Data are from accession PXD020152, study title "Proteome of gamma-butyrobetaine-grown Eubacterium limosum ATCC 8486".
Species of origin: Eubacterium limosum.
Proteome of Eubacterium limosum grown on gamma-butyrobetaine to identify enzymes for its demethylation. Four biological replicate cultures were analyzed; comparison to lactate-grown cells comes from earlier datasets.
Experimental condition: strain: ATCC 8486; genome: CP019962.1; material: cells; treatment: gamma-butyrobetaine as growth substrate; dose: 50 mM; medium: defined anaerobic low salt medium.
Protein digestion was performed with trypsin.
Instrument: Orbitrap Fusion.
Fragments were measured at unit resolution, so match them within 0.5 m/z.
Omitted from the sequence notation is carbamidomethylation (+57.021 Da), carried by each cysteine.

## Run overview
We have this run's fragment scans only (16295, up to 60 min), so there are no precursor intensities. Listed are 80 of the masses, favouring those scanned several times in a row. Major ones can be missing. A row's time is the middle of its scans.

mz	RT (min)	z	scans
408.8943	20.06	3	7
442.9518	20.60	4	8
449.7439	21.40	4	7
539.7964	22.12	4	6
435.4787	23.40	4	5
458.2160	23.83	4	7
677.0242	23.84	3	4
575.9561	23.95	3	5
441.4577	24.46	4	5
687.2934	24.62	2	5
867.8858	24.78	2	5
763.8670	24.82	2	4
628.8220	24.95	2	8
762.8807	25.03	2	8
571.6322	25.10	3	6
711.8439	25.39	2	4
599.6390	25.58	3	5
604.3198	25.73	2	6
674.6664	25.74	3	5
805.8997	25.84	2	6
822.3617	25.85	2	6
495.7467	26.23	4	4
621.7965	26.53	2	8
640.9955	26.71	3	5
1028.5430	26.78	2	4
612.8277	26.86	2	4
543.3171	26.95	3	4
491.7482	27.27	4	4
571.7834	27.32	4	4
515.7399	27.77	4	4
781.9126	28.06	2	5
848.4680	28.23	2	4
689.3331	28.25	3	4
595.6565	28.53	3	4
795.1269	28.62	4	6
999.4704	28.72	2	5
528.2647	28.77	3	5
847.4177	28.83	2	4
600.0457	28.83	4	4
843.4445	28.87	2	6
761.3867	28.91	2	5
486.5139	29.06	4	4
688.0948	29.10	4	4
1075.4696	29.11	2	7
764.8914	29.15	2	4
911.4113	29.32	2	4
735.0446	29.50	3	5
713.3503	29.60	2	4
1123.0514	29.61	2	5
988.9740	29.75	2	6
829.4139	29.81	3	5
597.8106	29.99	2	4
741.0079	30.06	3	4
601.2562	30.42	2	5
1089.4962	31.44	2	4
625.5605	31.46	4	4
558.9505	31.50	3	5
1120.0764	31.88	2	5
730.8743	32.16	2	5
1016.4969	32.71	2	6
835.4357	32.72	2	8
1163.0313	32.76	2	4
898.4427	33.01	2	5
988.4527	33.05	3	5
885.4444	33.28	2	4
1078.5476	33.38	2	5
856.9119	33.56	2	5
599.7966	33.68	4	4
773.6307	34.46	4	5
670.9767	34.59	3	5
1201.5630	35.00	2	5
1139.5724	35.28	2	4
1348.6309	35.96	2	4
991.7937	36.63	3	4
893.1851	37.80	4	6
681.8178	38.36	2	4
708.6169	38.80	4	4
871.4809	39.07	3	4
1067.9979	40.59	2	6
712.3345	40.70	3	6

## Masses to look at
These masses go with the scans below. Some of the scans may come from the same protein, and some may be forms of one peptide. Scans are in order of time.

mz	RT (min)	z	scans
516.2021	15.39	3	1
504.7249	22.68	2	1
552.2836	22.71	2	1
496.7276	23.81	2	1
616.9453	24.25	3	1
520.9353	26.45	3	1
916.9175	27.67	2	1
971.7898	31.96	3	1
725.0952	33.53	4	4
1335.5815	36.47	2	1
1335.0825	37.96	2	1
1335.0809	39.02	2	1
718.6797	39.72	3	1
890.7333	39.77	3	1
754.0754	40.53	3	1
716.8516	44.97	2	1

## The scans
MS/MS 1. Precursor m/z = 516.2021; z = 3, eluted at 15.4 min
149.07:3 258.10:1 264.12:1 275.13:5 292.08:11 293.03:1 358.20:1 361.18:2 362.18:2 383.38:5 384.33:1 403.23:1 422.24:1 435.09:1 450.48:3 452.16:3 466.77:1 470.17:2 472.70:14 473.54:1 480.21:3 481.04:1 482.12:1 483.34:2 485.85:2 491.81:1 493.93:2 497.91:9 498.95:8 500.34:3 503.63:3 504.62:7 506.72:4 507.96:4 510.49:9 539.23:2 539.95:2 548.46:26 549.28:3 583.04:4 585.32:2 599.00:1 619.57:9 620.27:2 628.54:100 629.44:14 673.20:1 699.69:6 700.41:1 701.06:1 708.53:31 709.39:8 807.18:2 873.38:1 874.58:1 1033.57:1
Proposed sequence: MCCGGTSAHSDHAR - near certain
Protein: Carbon monoxide dehydrogenase (cooS, A0AAC9W304)
Annotation: b2 at 292.08 | y3 at 383.38 | y3 13C at 384.33 | b3 at 452.16 | y13^3 or b9-18^2 at 472.70 | y4-18 at 480.21 | y4-18 13C at 481.04 | p-18^3 at 510.49 | y11^2 at 548.46 | b11^2 at 583.04 | y5 at 585.32 | y12-18^2 at 619.57 | y12^2 at 628.54 | y13^2 at 708.53

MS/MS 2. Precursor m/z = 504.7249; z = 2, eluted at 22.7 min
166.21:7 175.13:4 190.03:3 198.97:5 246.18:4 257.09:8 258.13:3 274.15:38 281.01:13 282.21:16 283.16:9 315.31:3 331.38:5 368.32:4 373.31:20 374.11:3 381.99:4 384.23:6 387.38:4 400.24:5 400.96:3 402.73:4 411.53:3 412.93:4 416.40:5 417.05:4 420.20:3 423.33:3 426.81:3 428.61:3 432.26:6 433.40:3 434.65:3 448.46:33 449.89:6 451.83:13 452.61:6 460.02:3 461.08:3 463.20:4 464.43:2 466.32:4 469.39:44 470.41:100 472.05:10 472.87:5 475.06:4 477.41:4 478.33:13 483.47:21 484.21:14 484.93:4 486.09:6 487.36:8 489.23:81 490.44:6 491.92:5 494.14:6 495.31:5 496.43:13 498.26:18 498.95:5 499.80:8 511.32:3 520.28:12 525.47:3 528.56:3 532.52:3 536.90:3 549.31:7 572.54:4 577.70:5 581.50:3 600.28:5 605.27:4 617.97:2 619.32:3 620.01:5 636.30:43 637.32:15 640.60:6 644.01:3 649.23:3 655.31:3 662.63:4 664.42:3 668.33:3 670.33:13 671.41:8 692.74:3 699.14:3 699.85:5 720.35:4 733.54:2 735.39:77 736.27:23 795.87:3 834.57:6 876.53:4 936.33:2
Proposed sequence: ICVM[Oxidation]GPCR - near certain
Protein: Carbon monoxide dehydrogenase (cooS, A0AAC9W304)
Annotation: y1 at 175.13 | a2 at 246.18 | b2 at 274.15 | b3 at 373.31 | y3 at 432.26 | y7^2 at 448.46 | y4 at 489.23 | b4 at 520.28 | y5 at 636.30 | y5 13C at 637.32 | y6 at 735.39 | y6 13C at 736.27

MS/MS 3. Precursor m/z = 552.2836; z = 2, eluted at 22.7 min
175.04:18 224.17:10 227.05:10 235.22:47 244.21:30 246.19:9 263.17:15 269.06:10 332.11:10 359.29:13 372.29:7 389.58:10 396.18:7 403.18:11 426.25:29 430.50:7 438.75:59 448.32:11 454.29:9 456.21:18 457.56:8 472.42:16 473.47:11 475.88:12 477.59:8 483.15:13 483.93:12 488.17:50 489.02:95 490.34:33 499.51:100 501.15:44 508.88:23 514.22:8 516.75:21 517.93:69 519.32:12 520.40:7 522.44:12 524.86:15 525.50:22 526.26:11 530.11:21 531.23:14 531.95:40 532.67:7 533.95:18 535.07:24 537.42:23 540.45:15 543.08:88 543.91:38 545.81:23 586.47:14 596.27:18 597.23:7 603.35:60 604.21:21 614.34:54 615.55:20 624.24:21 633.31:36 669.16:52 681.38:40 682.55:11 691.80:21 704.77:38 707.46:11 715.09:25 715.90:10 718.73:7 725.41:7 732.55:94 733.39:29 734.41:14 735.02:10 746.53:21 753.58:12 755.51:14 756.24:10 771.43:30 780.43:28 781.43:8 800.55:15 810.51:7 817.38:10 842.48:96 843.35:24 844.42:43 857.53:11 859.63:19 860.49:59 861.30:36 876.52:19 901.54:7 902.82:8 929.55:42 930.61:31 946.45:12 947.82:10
Proposed sequence: SRQEIWER - near certain
Protein: Carbon monoxide dehydrogenase (cooS, A0AAC9W304)
Annotation: y1 at 175.04 | b2 at 244.21 | b3 at 372.29 | y3 at 490.34 | b4 at 501.15 | y7^2 at 508.88 | p-18^2 at 543.08 | y4 at 603.35 | y4 13C at 604.21 | b5 at 614.34 | y5 at 732.55 | y5 13C at 733.39 | b6 at 800.55 | y6 at 860.49 | y6 13C at 861.30 | a7 at 901.54 | b7 at 929.55 | b7 13C at 930.61

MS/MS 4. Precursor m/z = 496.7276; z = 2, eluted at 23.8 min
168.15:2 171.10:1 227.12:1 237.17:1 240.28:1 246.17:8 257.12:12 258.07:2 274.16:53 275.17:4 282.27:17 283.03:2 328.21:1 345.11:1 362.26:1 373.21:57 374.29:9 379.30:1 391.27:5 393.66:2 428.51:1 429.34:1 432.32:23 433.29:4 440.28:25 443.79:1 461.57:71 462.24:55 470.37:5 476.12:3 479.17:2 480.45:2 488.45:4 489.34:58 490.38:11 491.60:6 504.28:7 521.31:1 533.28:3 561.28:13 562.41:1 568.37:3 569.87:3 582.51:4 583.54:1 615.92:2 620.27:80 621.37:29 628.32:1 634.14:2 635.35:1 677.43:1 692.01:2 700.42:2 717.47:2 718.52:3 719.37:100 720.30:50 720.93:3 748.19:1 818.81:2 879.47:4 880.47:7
Relative to scan 2, the neutral mass is about 15.99 Da lighter. Recurring here: that scan's b2, b3, y3 and y4. Shifted by that mass, divided by the ion's charge: scan 2's b4 to 504.28, y5 to 620.27, y6 to 719.37, y7^2 to 440.28.
Proposed sequence: ICVMGPCR - near certain
Protein: Carbon monoxide dehydrogenase (cooS, A0AAC9W304)
Annotation: a2 at 246.17 | b2-17 at 257.12 | b2 at 274.16 | b3 at 373.21 | b3 13C at 374.29 | y3 at 432.32 | y3 13C at 433.29 | y7^2 at 440.28 | y4 at 489.34 | y4 13C at 490.38 | b4 at 504.28 | a5 at 533.28 | b5 at 561.28 | b5 13C at 562.41 | y5 at 620.27 | y5 13C at 621.37 | y6 at 719.37 | y6 13C at 720.30 | y7 at 879.47

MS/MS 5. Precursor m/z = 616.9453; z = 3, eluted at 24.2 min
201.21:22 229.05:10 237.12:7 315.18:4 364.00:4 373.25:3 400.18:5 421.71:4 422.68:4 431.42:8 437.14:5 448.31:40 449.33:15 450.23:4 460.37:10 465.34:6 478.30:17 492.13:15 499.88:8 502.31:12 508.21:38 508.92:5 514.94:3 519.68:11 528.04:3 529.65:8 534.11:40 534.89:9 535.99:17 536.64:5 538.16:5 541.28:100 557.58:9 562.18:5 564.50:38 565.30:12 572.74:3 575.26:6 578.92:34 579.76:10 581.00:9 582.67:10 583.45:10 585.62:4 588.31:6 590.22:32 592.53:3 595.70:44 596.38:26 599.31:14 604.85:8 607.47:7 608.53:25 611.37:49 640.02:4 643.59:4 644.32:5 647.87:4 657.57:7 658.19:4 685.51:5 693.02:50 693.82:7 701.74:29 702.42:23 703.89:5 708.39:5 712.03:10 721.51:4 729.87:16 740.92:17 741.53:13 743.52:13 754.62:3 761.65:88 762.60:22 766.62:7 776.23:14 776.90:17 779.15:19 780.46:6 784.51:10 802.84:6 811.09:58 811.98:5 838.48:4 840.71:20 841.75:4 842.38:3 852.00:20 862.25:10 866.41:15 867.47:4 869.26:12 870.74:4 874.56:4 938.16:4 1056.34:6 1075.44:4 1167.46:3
Proposed sequence: DIVHAM[Oxidation]YHSSEDGPFK - near certain
Protein: Carbon monoxide dehydrogenase (cooS, A0AAC9W304)
Annotation: b2 at 229.05 | y4 at 448.31 | y4 13C at 449.33 | b8^2 at 492.13 | y9^2 at 502.31 | y13^3 or a5 at 508.21 | b5 or b9^2 at 535.99 | b10^2 or y15^3 at 578.92 | b11^2 at 643.59 | y12^2 at 693.02 | b13^2 at 729.87 | y13^2 at 761.65 | y7 at 779.15 | y14^2 at 811.09 | b15^2 at 852.00 | y8 at 866.41

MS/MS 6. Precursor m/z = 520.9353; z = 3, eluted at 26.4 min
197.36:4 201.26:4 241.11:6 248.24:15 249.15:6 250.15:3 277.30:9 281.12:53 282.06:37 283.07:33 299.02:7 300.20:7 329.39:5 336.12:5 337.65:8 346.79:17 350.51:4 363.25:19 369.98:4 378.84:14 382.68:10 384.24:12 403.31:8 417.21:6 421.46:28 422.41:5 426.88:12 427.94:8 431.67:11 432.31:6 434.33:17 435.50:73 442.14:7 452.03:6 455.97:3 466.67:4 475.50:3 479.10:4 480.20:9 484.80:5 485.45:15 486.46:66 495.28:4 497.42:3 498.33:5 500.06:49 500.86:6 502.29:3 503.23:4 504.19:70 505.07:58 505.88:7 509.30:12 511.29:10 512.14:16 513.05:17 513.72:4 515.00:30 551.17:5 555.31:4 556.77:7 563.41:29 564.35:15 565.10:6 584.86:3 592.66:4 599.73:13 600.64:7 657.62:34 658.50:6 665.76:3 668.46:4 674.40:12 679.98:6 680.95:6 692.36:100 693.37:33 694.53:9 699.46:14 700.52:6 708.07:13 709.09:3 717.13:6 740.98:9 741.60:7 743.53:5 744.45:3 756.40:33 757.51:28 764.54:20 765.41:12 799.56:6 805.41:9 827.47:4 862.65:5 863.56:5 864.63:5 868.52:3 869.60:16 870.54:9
Proposed sequence: KIAAEWGIEEADTK - near certain
Protein: Carbon monoxide dehydrogenase (cooS, A0AAC9W304)
Annotation: y2 at 248.24 | y6^2 at 346.79 | y3 at 363.25 | b7^2 at 378.84 | b4 at 384.24 | y7^2 at 403.31 | y8^2 at 431.67 | y4 at 434.33 | b8^2 at 435.50 | b9^2 at 500.06 | p-18^3 at 515.00 | y5 at 563.41 | b11^2 at 599.73 | b12^2 at 657.62 | y6-18 at 674.40 | y6 at 692.36 | y6 13C at 693.37 | b6 at 699.46 | b6 13C at 700.52 | b13^2 or y13-18^2 at 708.07 | b7 at 756.40 | y7 at 805.41 | b8 at 869.60 | b8 13C at 870.54

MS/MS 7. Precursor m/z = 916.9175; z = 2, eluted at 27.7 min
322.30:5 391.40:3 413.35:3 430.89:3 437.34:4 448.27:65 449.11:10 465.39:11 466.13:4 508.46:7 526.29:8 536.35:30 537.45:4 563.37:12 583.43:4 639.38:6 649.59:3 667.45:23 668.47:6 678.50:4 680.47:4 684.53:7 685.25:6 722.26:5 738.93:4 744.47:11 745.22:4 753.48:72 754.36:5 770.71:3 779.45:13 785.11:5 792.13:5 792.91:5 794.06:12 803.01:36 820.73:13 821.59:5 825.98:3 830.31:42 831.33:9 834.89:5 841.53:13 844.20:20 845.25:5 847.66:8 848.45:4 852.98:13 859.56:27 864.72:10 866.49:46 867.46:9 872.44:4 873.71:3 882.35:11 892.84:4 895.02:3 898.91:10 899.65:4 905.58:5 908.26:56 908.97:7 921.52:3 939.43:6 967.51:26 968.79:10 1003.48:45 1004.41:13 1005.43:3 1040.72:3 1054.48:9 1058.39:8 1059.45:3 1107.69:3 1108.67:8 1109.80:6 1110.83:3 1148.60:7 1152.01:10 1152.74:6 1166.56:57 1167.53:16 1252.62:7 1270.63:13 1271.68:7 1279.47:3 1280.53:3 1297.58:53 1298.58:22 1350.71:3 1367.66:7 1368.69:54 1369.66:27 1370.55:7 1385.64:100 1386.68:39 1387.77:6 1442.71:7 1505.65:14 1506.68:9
Compared with scan 5, this peptide measures about 15.99 Da lighter. Recurring here: that scan's y4, y7 and y8. Shifted by that mass, divided by the ion's charge: that scan's b15^2 to 844.20, y13^2 to 753.48, y14^2 to 803.01.
Proposed sequence: DIVHAMYHSSEDGPFK - near certain
Protein: Carbon monoxide dehydrogenase (cooS, A0AAC9W304)
Annotation: y3 at 391.40 | a4 at 437.34 | y4 at 448.27 | y4 13C at 449.11 | b4 at 465.39 | b5 at 536.35 | b5 13C at 537.45 | y5 at 563.37 | a6 at 639.38 | b6 at 667.45 | b6 13C at 668.47 | y13-18^2 at 744.47 | y13^2 at 753.48 | y7 at 779.45 | y14-18^2 at 794.06 | y14^2 at 803.01 | b7 at 830.31 | b7 13C at 831.33 | b15^2 at 844.20 | y15^2 at 859.56 | y8 at 866.49 | y8 13C at 867.46 | p-18^2 at 908.26 | b8 at 967.51 | y9 at 1003.48 | y9 13C at 1004.41 | b9 at 1054.48 | y10-18 at 1148.60 | y10 at 1166.56 | y10 13C at 1167.53 | b11-18 at 1252.62 | b11 at 1270.63 | b11 13C at 1271.68 | y11 at 1297.58 | y11 13C at 1298.58 | y12-18 at 1350.71 | b12-18 at 1367.66 | y12 at 1368.69 | y12 13C at 1369.66 | b12 at 1385.64 | b12 13C at 1386.68 | b13 at 1442.71 | y13 at 1505.65 | y13 13C at 1506.68

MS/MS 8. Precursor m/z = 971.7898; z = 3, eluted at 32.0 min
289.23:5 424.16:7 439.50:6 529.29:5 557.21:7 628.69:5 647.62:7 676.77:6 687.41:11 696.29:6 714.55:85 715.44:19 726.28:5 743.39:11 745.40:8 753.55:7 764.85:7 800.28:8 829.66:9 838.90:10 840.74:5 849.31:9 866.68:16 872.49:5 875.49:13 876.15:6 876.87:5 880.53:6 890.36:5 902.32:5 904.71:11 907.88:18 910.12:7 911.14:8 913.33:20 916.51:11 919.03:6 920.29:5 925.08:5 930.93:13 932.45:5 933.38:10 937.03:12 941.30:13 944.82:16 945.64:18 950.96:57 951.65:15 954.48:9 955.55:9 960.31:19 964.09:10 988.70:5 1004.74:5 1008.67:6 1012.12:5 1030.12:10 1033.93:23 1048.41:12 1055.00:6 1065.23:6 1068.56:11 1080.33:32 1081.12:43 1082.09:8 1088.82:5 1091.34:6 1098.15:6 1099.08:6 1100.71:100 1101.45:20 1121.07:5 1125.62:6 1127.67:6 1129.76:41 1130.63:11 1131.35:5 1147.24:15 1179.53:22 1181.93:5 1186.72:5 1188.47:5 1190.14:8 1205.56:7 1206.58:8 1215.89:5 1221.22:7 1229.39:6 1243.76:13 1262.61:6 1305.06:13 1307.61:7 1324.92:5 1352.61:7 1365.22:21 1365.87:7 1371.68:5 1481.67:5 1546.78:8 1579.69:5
Proposed sequence: AIDQEVVTLMHSTHM[Oxidation]GCASDPESILR - very likely or AIDQEVVTLM[Oxidation]HSTHMGCASDPESILR - long shot
Positional isomers that this scan does not fully resolve.
Protein: Carbon monoxide dehydrogenase (cooS, A0AAC9W304)
Annotation for the first candidate: b5 at 557.21 | y6 at 714.55 | y6 13C at 715.44 | y7 or y22^3 at 829.66 | y8 at 916.51 | b9-18 at 951.65 | b17^2 or y17-18^2 at 964.09 | y19^2 at 1080.33 | b10 or b20^2 at 1100.71 | y20^2 at 1129.76 | y21^2 at 1179.53 | y11-18 at 1186.72 | y22^2 at 1243.76 | b12 at 1324.92 | y24^2 at 1365.22

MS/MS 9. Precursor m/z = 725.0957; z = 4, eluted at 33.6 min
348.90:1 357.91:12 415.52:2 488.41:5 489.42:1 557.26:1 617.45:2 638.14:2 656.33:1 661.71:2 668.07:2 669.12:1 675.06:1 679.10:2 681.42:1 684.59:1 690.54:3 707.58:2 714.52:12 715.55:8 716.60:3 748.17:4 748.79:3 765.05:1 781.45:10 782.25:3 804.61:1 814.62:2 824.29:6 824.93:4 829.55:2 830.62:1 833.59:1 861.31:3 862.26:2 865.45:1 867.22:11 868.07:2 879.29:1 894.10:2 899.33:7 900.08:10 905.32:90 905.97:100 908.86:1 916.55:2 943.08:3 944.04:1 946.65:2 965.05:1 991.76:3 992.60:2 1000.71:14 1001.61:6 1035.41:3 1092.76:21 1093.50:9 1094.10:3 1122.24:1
Proposed sequence: AIDQEVVTLMHSTHMGCASDPESILR - near certain
Protein: Carbon monoxide dehydrogenase (cooS, A0AAC9W304)
Annotation: y6^2 at 357.91 | y4 at 488.41 | y4 13C at 489.42 | y5 at 617.45 | y6 at 714.52 | y20^3 at 748.17 | y21^3 or b14^2 at 781.45 | y22^3 at 824.29 | y7 at 829.55 | y7 13C at 830.62 | b16-18^2 or y23^3 at 867.22 | y24^3 at 905.32 | y8 at 916.55 | b18^2 at 991.76 | b20^2 at 1092.76

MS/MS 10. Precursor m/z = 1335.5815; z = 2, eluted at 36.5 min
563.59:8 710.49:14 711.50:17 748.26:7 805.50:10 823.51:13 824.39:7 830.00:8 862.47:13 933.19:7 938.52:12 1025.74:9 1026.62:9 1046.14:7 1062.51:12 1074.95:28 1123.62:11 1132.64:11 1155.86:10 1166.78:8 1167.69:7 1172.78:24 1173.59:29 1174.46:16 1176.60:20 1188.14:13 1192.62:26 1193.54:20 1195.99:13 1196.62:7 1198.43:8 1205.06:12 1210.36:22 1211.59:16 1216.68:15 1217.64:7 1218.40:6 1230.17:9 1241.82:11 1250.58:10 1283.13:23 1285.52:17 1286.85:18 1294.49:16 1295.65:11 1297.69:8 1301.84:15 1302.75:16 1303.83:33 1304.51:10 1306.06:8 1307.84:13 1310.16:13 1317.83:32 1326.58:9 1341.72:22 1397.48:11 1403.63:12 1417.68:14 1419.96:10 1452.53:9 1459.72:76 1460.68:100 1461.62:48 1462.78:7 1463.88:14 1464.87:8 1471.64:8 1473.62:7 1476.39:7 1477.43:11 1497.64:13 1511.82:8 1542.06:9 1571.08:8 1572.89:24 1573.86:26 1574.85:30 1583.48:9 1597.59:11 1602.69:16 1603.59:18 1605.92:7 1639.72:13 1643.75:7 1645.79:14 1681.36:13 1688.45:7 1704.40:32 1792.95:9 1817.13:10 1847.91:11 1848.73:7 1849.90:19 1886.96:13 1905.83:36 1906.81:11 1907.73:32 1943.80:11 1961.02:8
Proposed sequence: TSMSDGWGGSMIGTEFSDIM[Oxidation]YGVPK via the M+1 peak - near certain
Protein: Carbon monoxide dehydrogenase (cooS, A0AAC9W304)
Annotation: y5 at 563.59 | y6 at 710.49 | b7-17 at 748.26 | y7-18 at 805.50 | y7 at 823.51 | y7 13C at 824.39 | y8 at 938.52 | y9 at 1025.74 | y19^2 at 1046.14 | y10 at 1172.78 | b12-18 at 1192.62 | b12-18 13C at 1193.54 | b12 at 1210.36 | y11 at 1301.84 | y13 at 1459.72 | b15 at 1497.64 | y14 at 1572.89 | y14 13C at 1573.86 | y17 at 1847.91 | y17 13C at 1848.73 | y18-18 at 1886.96

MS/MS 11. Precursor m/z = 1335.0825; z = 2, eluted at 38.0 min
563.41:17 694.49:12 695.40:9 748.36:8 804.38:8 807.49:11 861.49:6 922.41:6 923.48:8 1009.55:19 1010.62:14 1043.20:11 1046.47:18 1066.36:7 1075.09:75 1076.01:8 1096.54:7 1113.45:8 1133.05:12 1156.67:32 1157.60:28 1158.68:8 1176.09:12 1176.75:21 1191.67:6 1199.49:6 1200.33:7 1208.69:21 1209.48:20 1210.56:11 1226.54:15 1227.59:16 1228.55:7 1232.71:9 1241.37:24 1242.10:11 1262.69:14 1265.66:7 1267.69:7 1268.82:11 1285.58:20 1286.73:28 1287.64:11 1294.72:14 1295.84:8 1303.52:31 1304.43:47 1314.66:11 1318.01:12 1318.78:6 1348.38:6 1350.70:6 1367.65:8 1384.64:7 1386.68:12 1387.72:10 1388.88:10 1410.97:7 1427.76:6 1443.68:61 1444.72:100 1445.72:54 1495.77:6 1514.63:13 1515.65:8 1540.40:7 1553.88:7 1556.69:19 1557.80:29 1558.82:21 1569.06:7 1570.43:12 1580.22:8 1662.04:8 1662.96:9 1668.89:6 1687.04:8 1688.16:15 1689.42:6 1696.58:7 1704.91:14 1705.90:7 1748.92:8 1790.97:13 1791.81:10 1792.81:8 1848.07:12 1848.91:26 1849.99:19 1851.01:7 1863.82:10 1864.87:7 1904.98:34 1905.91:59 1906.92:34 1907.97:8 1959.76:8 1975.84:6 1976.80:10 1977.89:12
Proposed sequence: TSMSDGWGGSM[Oxidation]IGTEFSDIMYGVPK - near certain
Protein: Carbon monoxide dehydrogenase (cooS, A0AAC9W304)
Annotation: y5 at 563.41 | y6 at 694.49 | b8-18 at 804.38 | y7 at 807.49 | b9-18 at 861.49 | y8 at 922.41 | y9 at 1009.55 | y9 13C at 1010.62 | b11 at 1113.45 | y10 at 1156.67 | y10 13C at 1157.60 | b12 at 1226.54 | y23^2 at 1241.37 | b13-18 at 1265.66 | y11-18 at 1267.69 | y11 at 1285.58 | b14 at 1384.64 | y12 at 1386.68 | y12 13C at 1387.72 | y13 at 1443.68 | b15-18 at 1495.77 | y14 at 1556.69 | y16 at 1790.97 | y16 13C at 1791.81 | y17 at 1848.07 | y18 at 1904.98 | b19 at 1975.84 | b19 13C at 1976.80

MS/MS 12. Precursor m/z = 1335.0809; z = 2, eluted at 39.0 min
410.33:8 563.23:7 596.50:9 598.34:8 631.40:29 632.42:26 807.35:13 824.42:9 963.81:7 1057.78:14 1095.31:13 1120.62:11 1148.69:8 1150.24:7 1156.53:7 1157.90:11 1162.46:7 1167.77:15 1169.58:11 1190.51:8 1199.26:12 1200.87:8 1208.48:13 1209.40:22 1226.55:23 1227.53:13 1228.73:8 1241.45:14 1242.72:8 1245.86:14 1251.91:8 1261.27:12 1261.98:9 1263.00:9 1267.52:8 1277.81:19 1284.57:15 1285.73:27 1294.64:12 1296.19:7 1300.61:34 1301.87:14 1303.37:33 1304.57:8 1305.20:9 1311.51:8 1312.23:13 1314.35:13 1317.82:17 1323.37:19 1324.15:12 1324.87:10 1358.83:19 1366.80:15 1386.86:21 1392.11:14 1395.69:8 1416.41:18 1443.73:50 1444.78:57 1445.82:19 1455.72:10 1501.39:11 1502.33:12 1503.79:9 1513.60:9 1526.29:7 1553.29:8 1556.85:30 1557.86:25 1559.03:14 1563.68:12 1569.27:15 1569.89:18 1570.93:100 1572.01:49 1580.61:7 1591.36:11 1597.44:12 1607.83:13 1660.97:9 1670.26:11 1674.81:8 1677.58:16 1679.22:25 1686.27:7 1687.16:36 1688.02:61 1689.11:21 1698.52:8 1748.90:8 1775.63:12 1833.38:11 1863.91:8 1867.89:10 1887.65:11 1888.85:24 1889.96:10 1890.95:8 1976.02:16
Same precursor as scan 11. A modification may sit on another residue here, which would move the fragments between the two sites. The peaks in common include scan 11's b12, b19, y5, y10, y11, y12, y13 and y14.
Proposed sequence: TSM[Oxidation]SDGWGGSMIGTEFSDIMYGVPK - very likely
Protein: Carbon monoxide dehydrogenase (cooS, A0AAC9W304)
Annotation: y5 at 563.23 | y10 at 1156.53 | y22^2 at 1167.77 | b12-18 at 1208.48 | b12 at 1226.55 | b12 13C at 1227.53 | y11 at 1285.73 | y12 at 1386.86 | y13 at 1443.73 | y13 13C at 1444.78 | b15 at 1513.60 | y14 at 1556.85 | y14 13C at 1557.86 | y15 at 1688.02 | y15 13C at 1689.11 | y18 at 1888.85 | y18 13C at 1889.96 | b19 at 1976.02

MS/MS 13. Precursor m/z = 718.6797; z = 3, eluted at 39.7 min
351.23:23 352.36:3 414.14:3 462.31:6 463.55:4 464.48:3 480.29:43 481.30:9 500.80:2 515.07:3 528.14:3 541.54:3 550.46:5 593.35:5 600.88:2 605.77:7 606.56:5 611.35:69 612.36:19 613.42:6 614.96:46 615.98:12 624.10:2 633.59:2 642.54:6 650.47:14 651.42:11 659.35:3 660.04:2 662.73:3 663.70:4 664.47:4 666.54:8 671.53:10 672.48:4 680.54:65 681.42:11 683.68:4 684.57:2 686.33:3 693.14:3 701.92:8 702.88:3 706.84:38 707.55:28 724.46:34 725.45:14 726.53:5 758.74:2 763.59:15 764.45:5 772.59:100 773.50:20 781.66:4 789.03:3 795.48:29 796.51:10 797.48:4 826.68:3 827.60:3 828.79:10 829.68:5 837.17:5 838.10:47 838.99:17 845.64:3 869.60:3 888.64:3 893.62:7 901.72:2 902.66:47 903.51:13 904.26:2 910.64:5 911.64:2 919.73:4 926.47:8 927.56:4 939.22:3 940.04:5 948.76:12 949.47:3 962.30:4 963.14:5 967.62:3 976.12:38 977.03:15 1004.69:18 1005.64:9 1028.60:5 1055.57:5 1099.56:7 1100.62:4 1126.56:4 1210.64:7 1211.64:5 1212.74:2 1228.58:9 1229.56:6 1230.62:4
Proposed sequence: ETYALAHELAEMALMEFGK - near certain
Protein: Carbon monoxide dehydrogenase (cooS, A0AAC9W304)
Annotation: y3 at 351.23 | y3 13C at 352.36 | y4-18 at 462.31 | y4 at 480.29 | y4 13C at 481.30 | y5-18 at 593.35 | y5 at 611.35 | y5 13C at 612.36 | b11^2 at 614.96 | b12-18^2 at 671.53 | b12^2 at 680.54 | b13-18^2 at 706.84 | y6 at 724.46 | y6 13C at 725.45 | b14-18^2 at 763.59 | b14^2 at 772.59 | y14^2 at 789.03 | y7 at 795.48 | y7 13C at 796.51 | b15^2 at 838.10 | b16^2 at 902.66 | y8 at 926.47 | y8 13C at 927.56 | b17^2 at 976.12 | b18^2 at 1004.69 | b9 at 1028.60 | y9 at 1055.57 | b10 at 1099.56 | b10 13C at 1100.62 | y10 at 1126.56 | b11-18 at 1210.64 | b11-18 13C at 1211.64 | b11 at 1228.58 | b11 13C at 1229.56

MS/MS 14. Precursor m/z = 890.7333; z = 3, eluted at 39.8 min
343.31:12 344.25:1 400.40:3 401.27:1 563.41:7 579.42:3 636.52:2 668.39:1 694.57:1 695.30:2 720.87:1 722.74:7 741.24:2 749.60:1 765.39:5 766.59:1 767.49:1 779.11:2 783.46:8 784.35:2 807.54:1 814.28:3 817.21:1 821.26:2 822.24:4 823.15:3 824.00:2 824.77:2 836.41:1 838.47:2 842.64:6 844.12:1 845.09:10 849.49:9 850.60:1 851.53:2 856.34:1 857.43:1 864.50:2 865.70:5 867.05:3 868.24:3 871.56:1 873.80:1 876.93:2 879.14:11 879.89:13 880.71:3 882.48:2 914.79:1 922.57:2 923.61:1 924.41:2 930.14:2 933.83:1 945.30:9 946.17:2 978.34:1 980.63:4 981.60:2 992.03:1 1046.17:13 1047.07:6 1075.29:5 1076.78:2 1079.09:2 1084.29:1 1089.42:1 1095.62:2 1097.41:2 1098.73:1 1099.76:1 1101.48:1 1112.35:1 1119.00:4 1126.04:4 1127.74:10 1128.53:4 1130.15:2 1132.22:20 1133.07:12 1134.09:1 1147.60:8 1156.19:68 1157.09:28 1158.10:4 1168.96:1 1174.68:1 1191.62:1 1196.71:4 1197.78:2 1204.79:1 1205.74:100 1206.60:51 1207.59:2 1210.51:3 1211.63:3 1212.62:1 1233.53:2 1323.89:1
Proposed sequence: TSMSDGWGGSM[Oxidation]IGTEFSDIMYGVPK via the M+1 peak - long shot or TSMSDGWGGSMIGTEFSDIM[Oxidation]YGVPK via the M+1 peak - long shot
Positional isomers that this scan does not fully resolve.
Protein: Carbon monoxide dehydrogenase (cooS, A0AAC9W304), if the peptide is right
Annotation for the first candidate: y3 at 343.31 | y4 at 400.40 | y5 at 563.41 | b7 at 765.39 | y14^2 at 779.11 | y8 at 922.57 | y8 13C at 923.61 | y17^2 at 924.41 | y19^2 at 1046.17 | y21^2 at 1132.22

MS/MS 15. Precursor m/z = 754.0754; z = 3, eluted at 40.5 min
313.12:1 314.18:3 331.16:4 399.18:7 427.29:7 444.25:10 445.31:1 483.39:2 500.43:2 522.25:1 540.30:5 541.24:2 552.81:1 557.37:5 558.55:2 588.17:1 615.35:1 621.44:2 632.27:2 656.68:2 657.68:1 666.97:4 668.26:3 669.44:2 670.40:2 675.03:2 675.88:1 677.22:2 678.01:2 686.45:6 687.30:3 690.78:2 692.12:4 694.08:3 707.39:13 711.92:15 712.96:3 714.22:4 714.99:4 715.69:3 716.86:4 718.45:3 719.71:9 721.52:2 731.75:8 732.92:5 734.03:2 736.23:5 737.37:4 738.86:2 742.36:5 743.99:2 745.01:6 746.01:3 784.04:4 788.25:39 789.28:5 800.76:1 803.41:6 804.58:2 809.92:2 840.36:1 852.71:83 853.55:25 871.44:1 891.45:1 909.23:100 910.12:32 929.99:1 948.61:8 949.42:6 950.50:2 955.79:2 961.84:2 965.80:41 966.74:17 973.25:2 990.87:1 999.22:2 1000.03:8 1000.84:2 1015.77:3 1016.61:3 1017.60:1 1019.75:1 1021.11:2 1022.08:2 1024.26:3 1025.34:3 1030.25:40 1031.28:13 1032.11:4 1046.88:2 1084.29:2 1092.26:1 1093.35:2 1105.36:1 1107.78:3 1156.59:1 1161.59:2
Proposed sequence: SNELLEFDVIAEALIEKAQK - very likely
Protein: Carbon monoxide dehydrogenase (cooS, A0AAC9W304)
Annotation: b3-17 at 314.18 | b3 at 331.16 | b4-17 at 427.29 | b4 at 444.25 | b4 13C at 445.31 | b5-17 at 540.30 | b5-17 13C at 541.24 | b5 at 557.37 | b5 13C at 558.55 | b6 at 686.45 | b6 13C at 687.30 | b13-18^2 at 707.39 | y14^2 at 788.25 | y15^2 at 852.71 | y16^2 at 909.23 | b8 at 948.61 | b8 13C at 949.42 | y17^2 at 965.80 | y18^2 at 1030.25

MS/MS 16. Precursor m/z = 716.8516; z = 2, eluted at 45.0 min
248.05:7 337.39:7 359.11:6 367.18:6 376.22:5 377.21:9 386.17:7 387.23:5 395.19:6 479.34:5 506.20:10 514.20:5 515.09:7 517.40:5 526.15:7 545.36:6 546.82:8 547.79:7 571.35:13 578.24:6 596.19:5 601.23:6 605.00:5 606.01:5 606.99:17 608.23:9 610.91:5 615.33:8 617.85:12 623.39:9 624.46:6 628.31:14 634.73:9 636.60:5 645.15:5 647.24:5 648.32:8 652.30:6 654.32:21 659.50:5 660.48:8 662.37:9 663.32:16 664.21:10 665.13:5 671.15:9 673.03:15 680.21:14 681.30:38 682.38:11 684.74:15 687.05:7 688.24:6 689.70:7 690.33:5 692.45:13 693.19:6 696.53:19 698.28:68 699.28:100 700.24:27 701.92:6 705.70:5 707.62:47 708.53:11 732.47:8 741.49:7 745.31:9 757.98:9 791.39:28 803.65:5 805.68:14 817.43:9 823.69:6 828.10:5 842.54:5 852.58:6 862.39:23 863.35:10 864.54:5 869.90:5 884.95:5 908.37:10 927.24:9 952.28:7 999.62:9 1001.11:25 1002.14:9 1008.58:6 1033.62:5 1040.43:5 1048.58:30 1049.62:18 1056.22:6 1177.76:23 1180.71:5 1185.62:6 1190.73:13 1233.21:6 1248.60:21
Against scan 6, the neutral mass is about 128.10 Da lighter. Shared peaks include that scan's y6 and y7. Shifted by that mass: scan 6's b6 to 571.35 (b5 here), b7 to 628.31 (b6 here), b8 to 741.49 (b7 here).
Proposed sequence: IAAEWGIEEADTK - near certain
Protein: Carbon monoxide dehydrogenase (cooS, A0AAC9W304)
Annotation: b4-18 at 367.18 | y5-18 at 545.36 | b5 at 571.35 | b6 at 628.31 | y12^2 at 660.48 | y6 at 692.45 | p-18^2 at 707.62 | b7 at 741.49 | y7 at 805.68 | b8-18 at 852.58 | y8 at 862.39 | y8 13C at 863.35 | b9 at 999.62 | y9 at 1048.58 | y9 13C at 1049.62 | y10 at 1177.76 | b11 at 1185.62 | y11 at 1248.60

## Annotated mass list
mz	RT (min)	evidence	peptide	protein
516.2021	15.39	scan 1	MCCGGTSAHSDHAR	cooS
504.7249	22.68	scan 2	ICVM[Oxidation]GPCR	cooS
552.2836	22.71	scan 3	SRQEIWER	cooS
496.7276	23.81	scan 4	ICVMGPCR	cooS
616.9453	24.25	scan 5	DIVHAM[Oxidation]YHSSEDGPFK	cooS
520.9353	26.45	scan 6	KIAAEWGIEEADTK	cooS
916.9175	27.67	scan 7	DIVHAMYHSSEDGPFK	cooS
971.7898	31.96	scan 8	AIDQEVVTLMHSTHM[Oxidation]GCASDPESILR (site uncertain)	cooS
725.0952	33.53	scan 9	AIDQEVVTLMHSTHMGCASDPESILR	cooS
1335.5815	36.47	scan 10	TSMSDGWGGSMIGTEFSDIM[Oxidation]YGVPK via the M+1 peak	cooS
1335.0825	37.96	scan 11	TSMSDGWGGSM[Oxidation]IGTEFSDIMYGVPK	cooS
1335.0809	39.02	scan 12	TSM[Oxidation]SDGWGGSMIGTEFSDIMYGVPK	cooS
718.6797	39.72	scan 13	ETYALAHELAEMALMEFGK	cooS
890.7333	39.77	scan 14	TSMSDGWGGSM[Oxidation]IGTEFSDIMYGVPK via the M+1 peak (only a guess)	cooS, if the peptide is right
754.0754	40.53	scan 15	SNELLEFDVIAEALIEKAQK	cooS
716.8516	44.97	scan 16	IAAEWGIEEADTK	cooS

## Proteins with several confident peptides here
- Scans 1, 2, 3, 4, 5, 6, 7, 8, 9, 10, 11, 12, 13, 15 and 16: 10 peptides of Carbon monoxide dehydrogenase (cooS, A0AAC9W304). These scans cover residues 2-21, 49-56, 85-114, 123-155, 169-176, 183-208 and 213-237 of its 631 residues. Scan 14 may belong here too.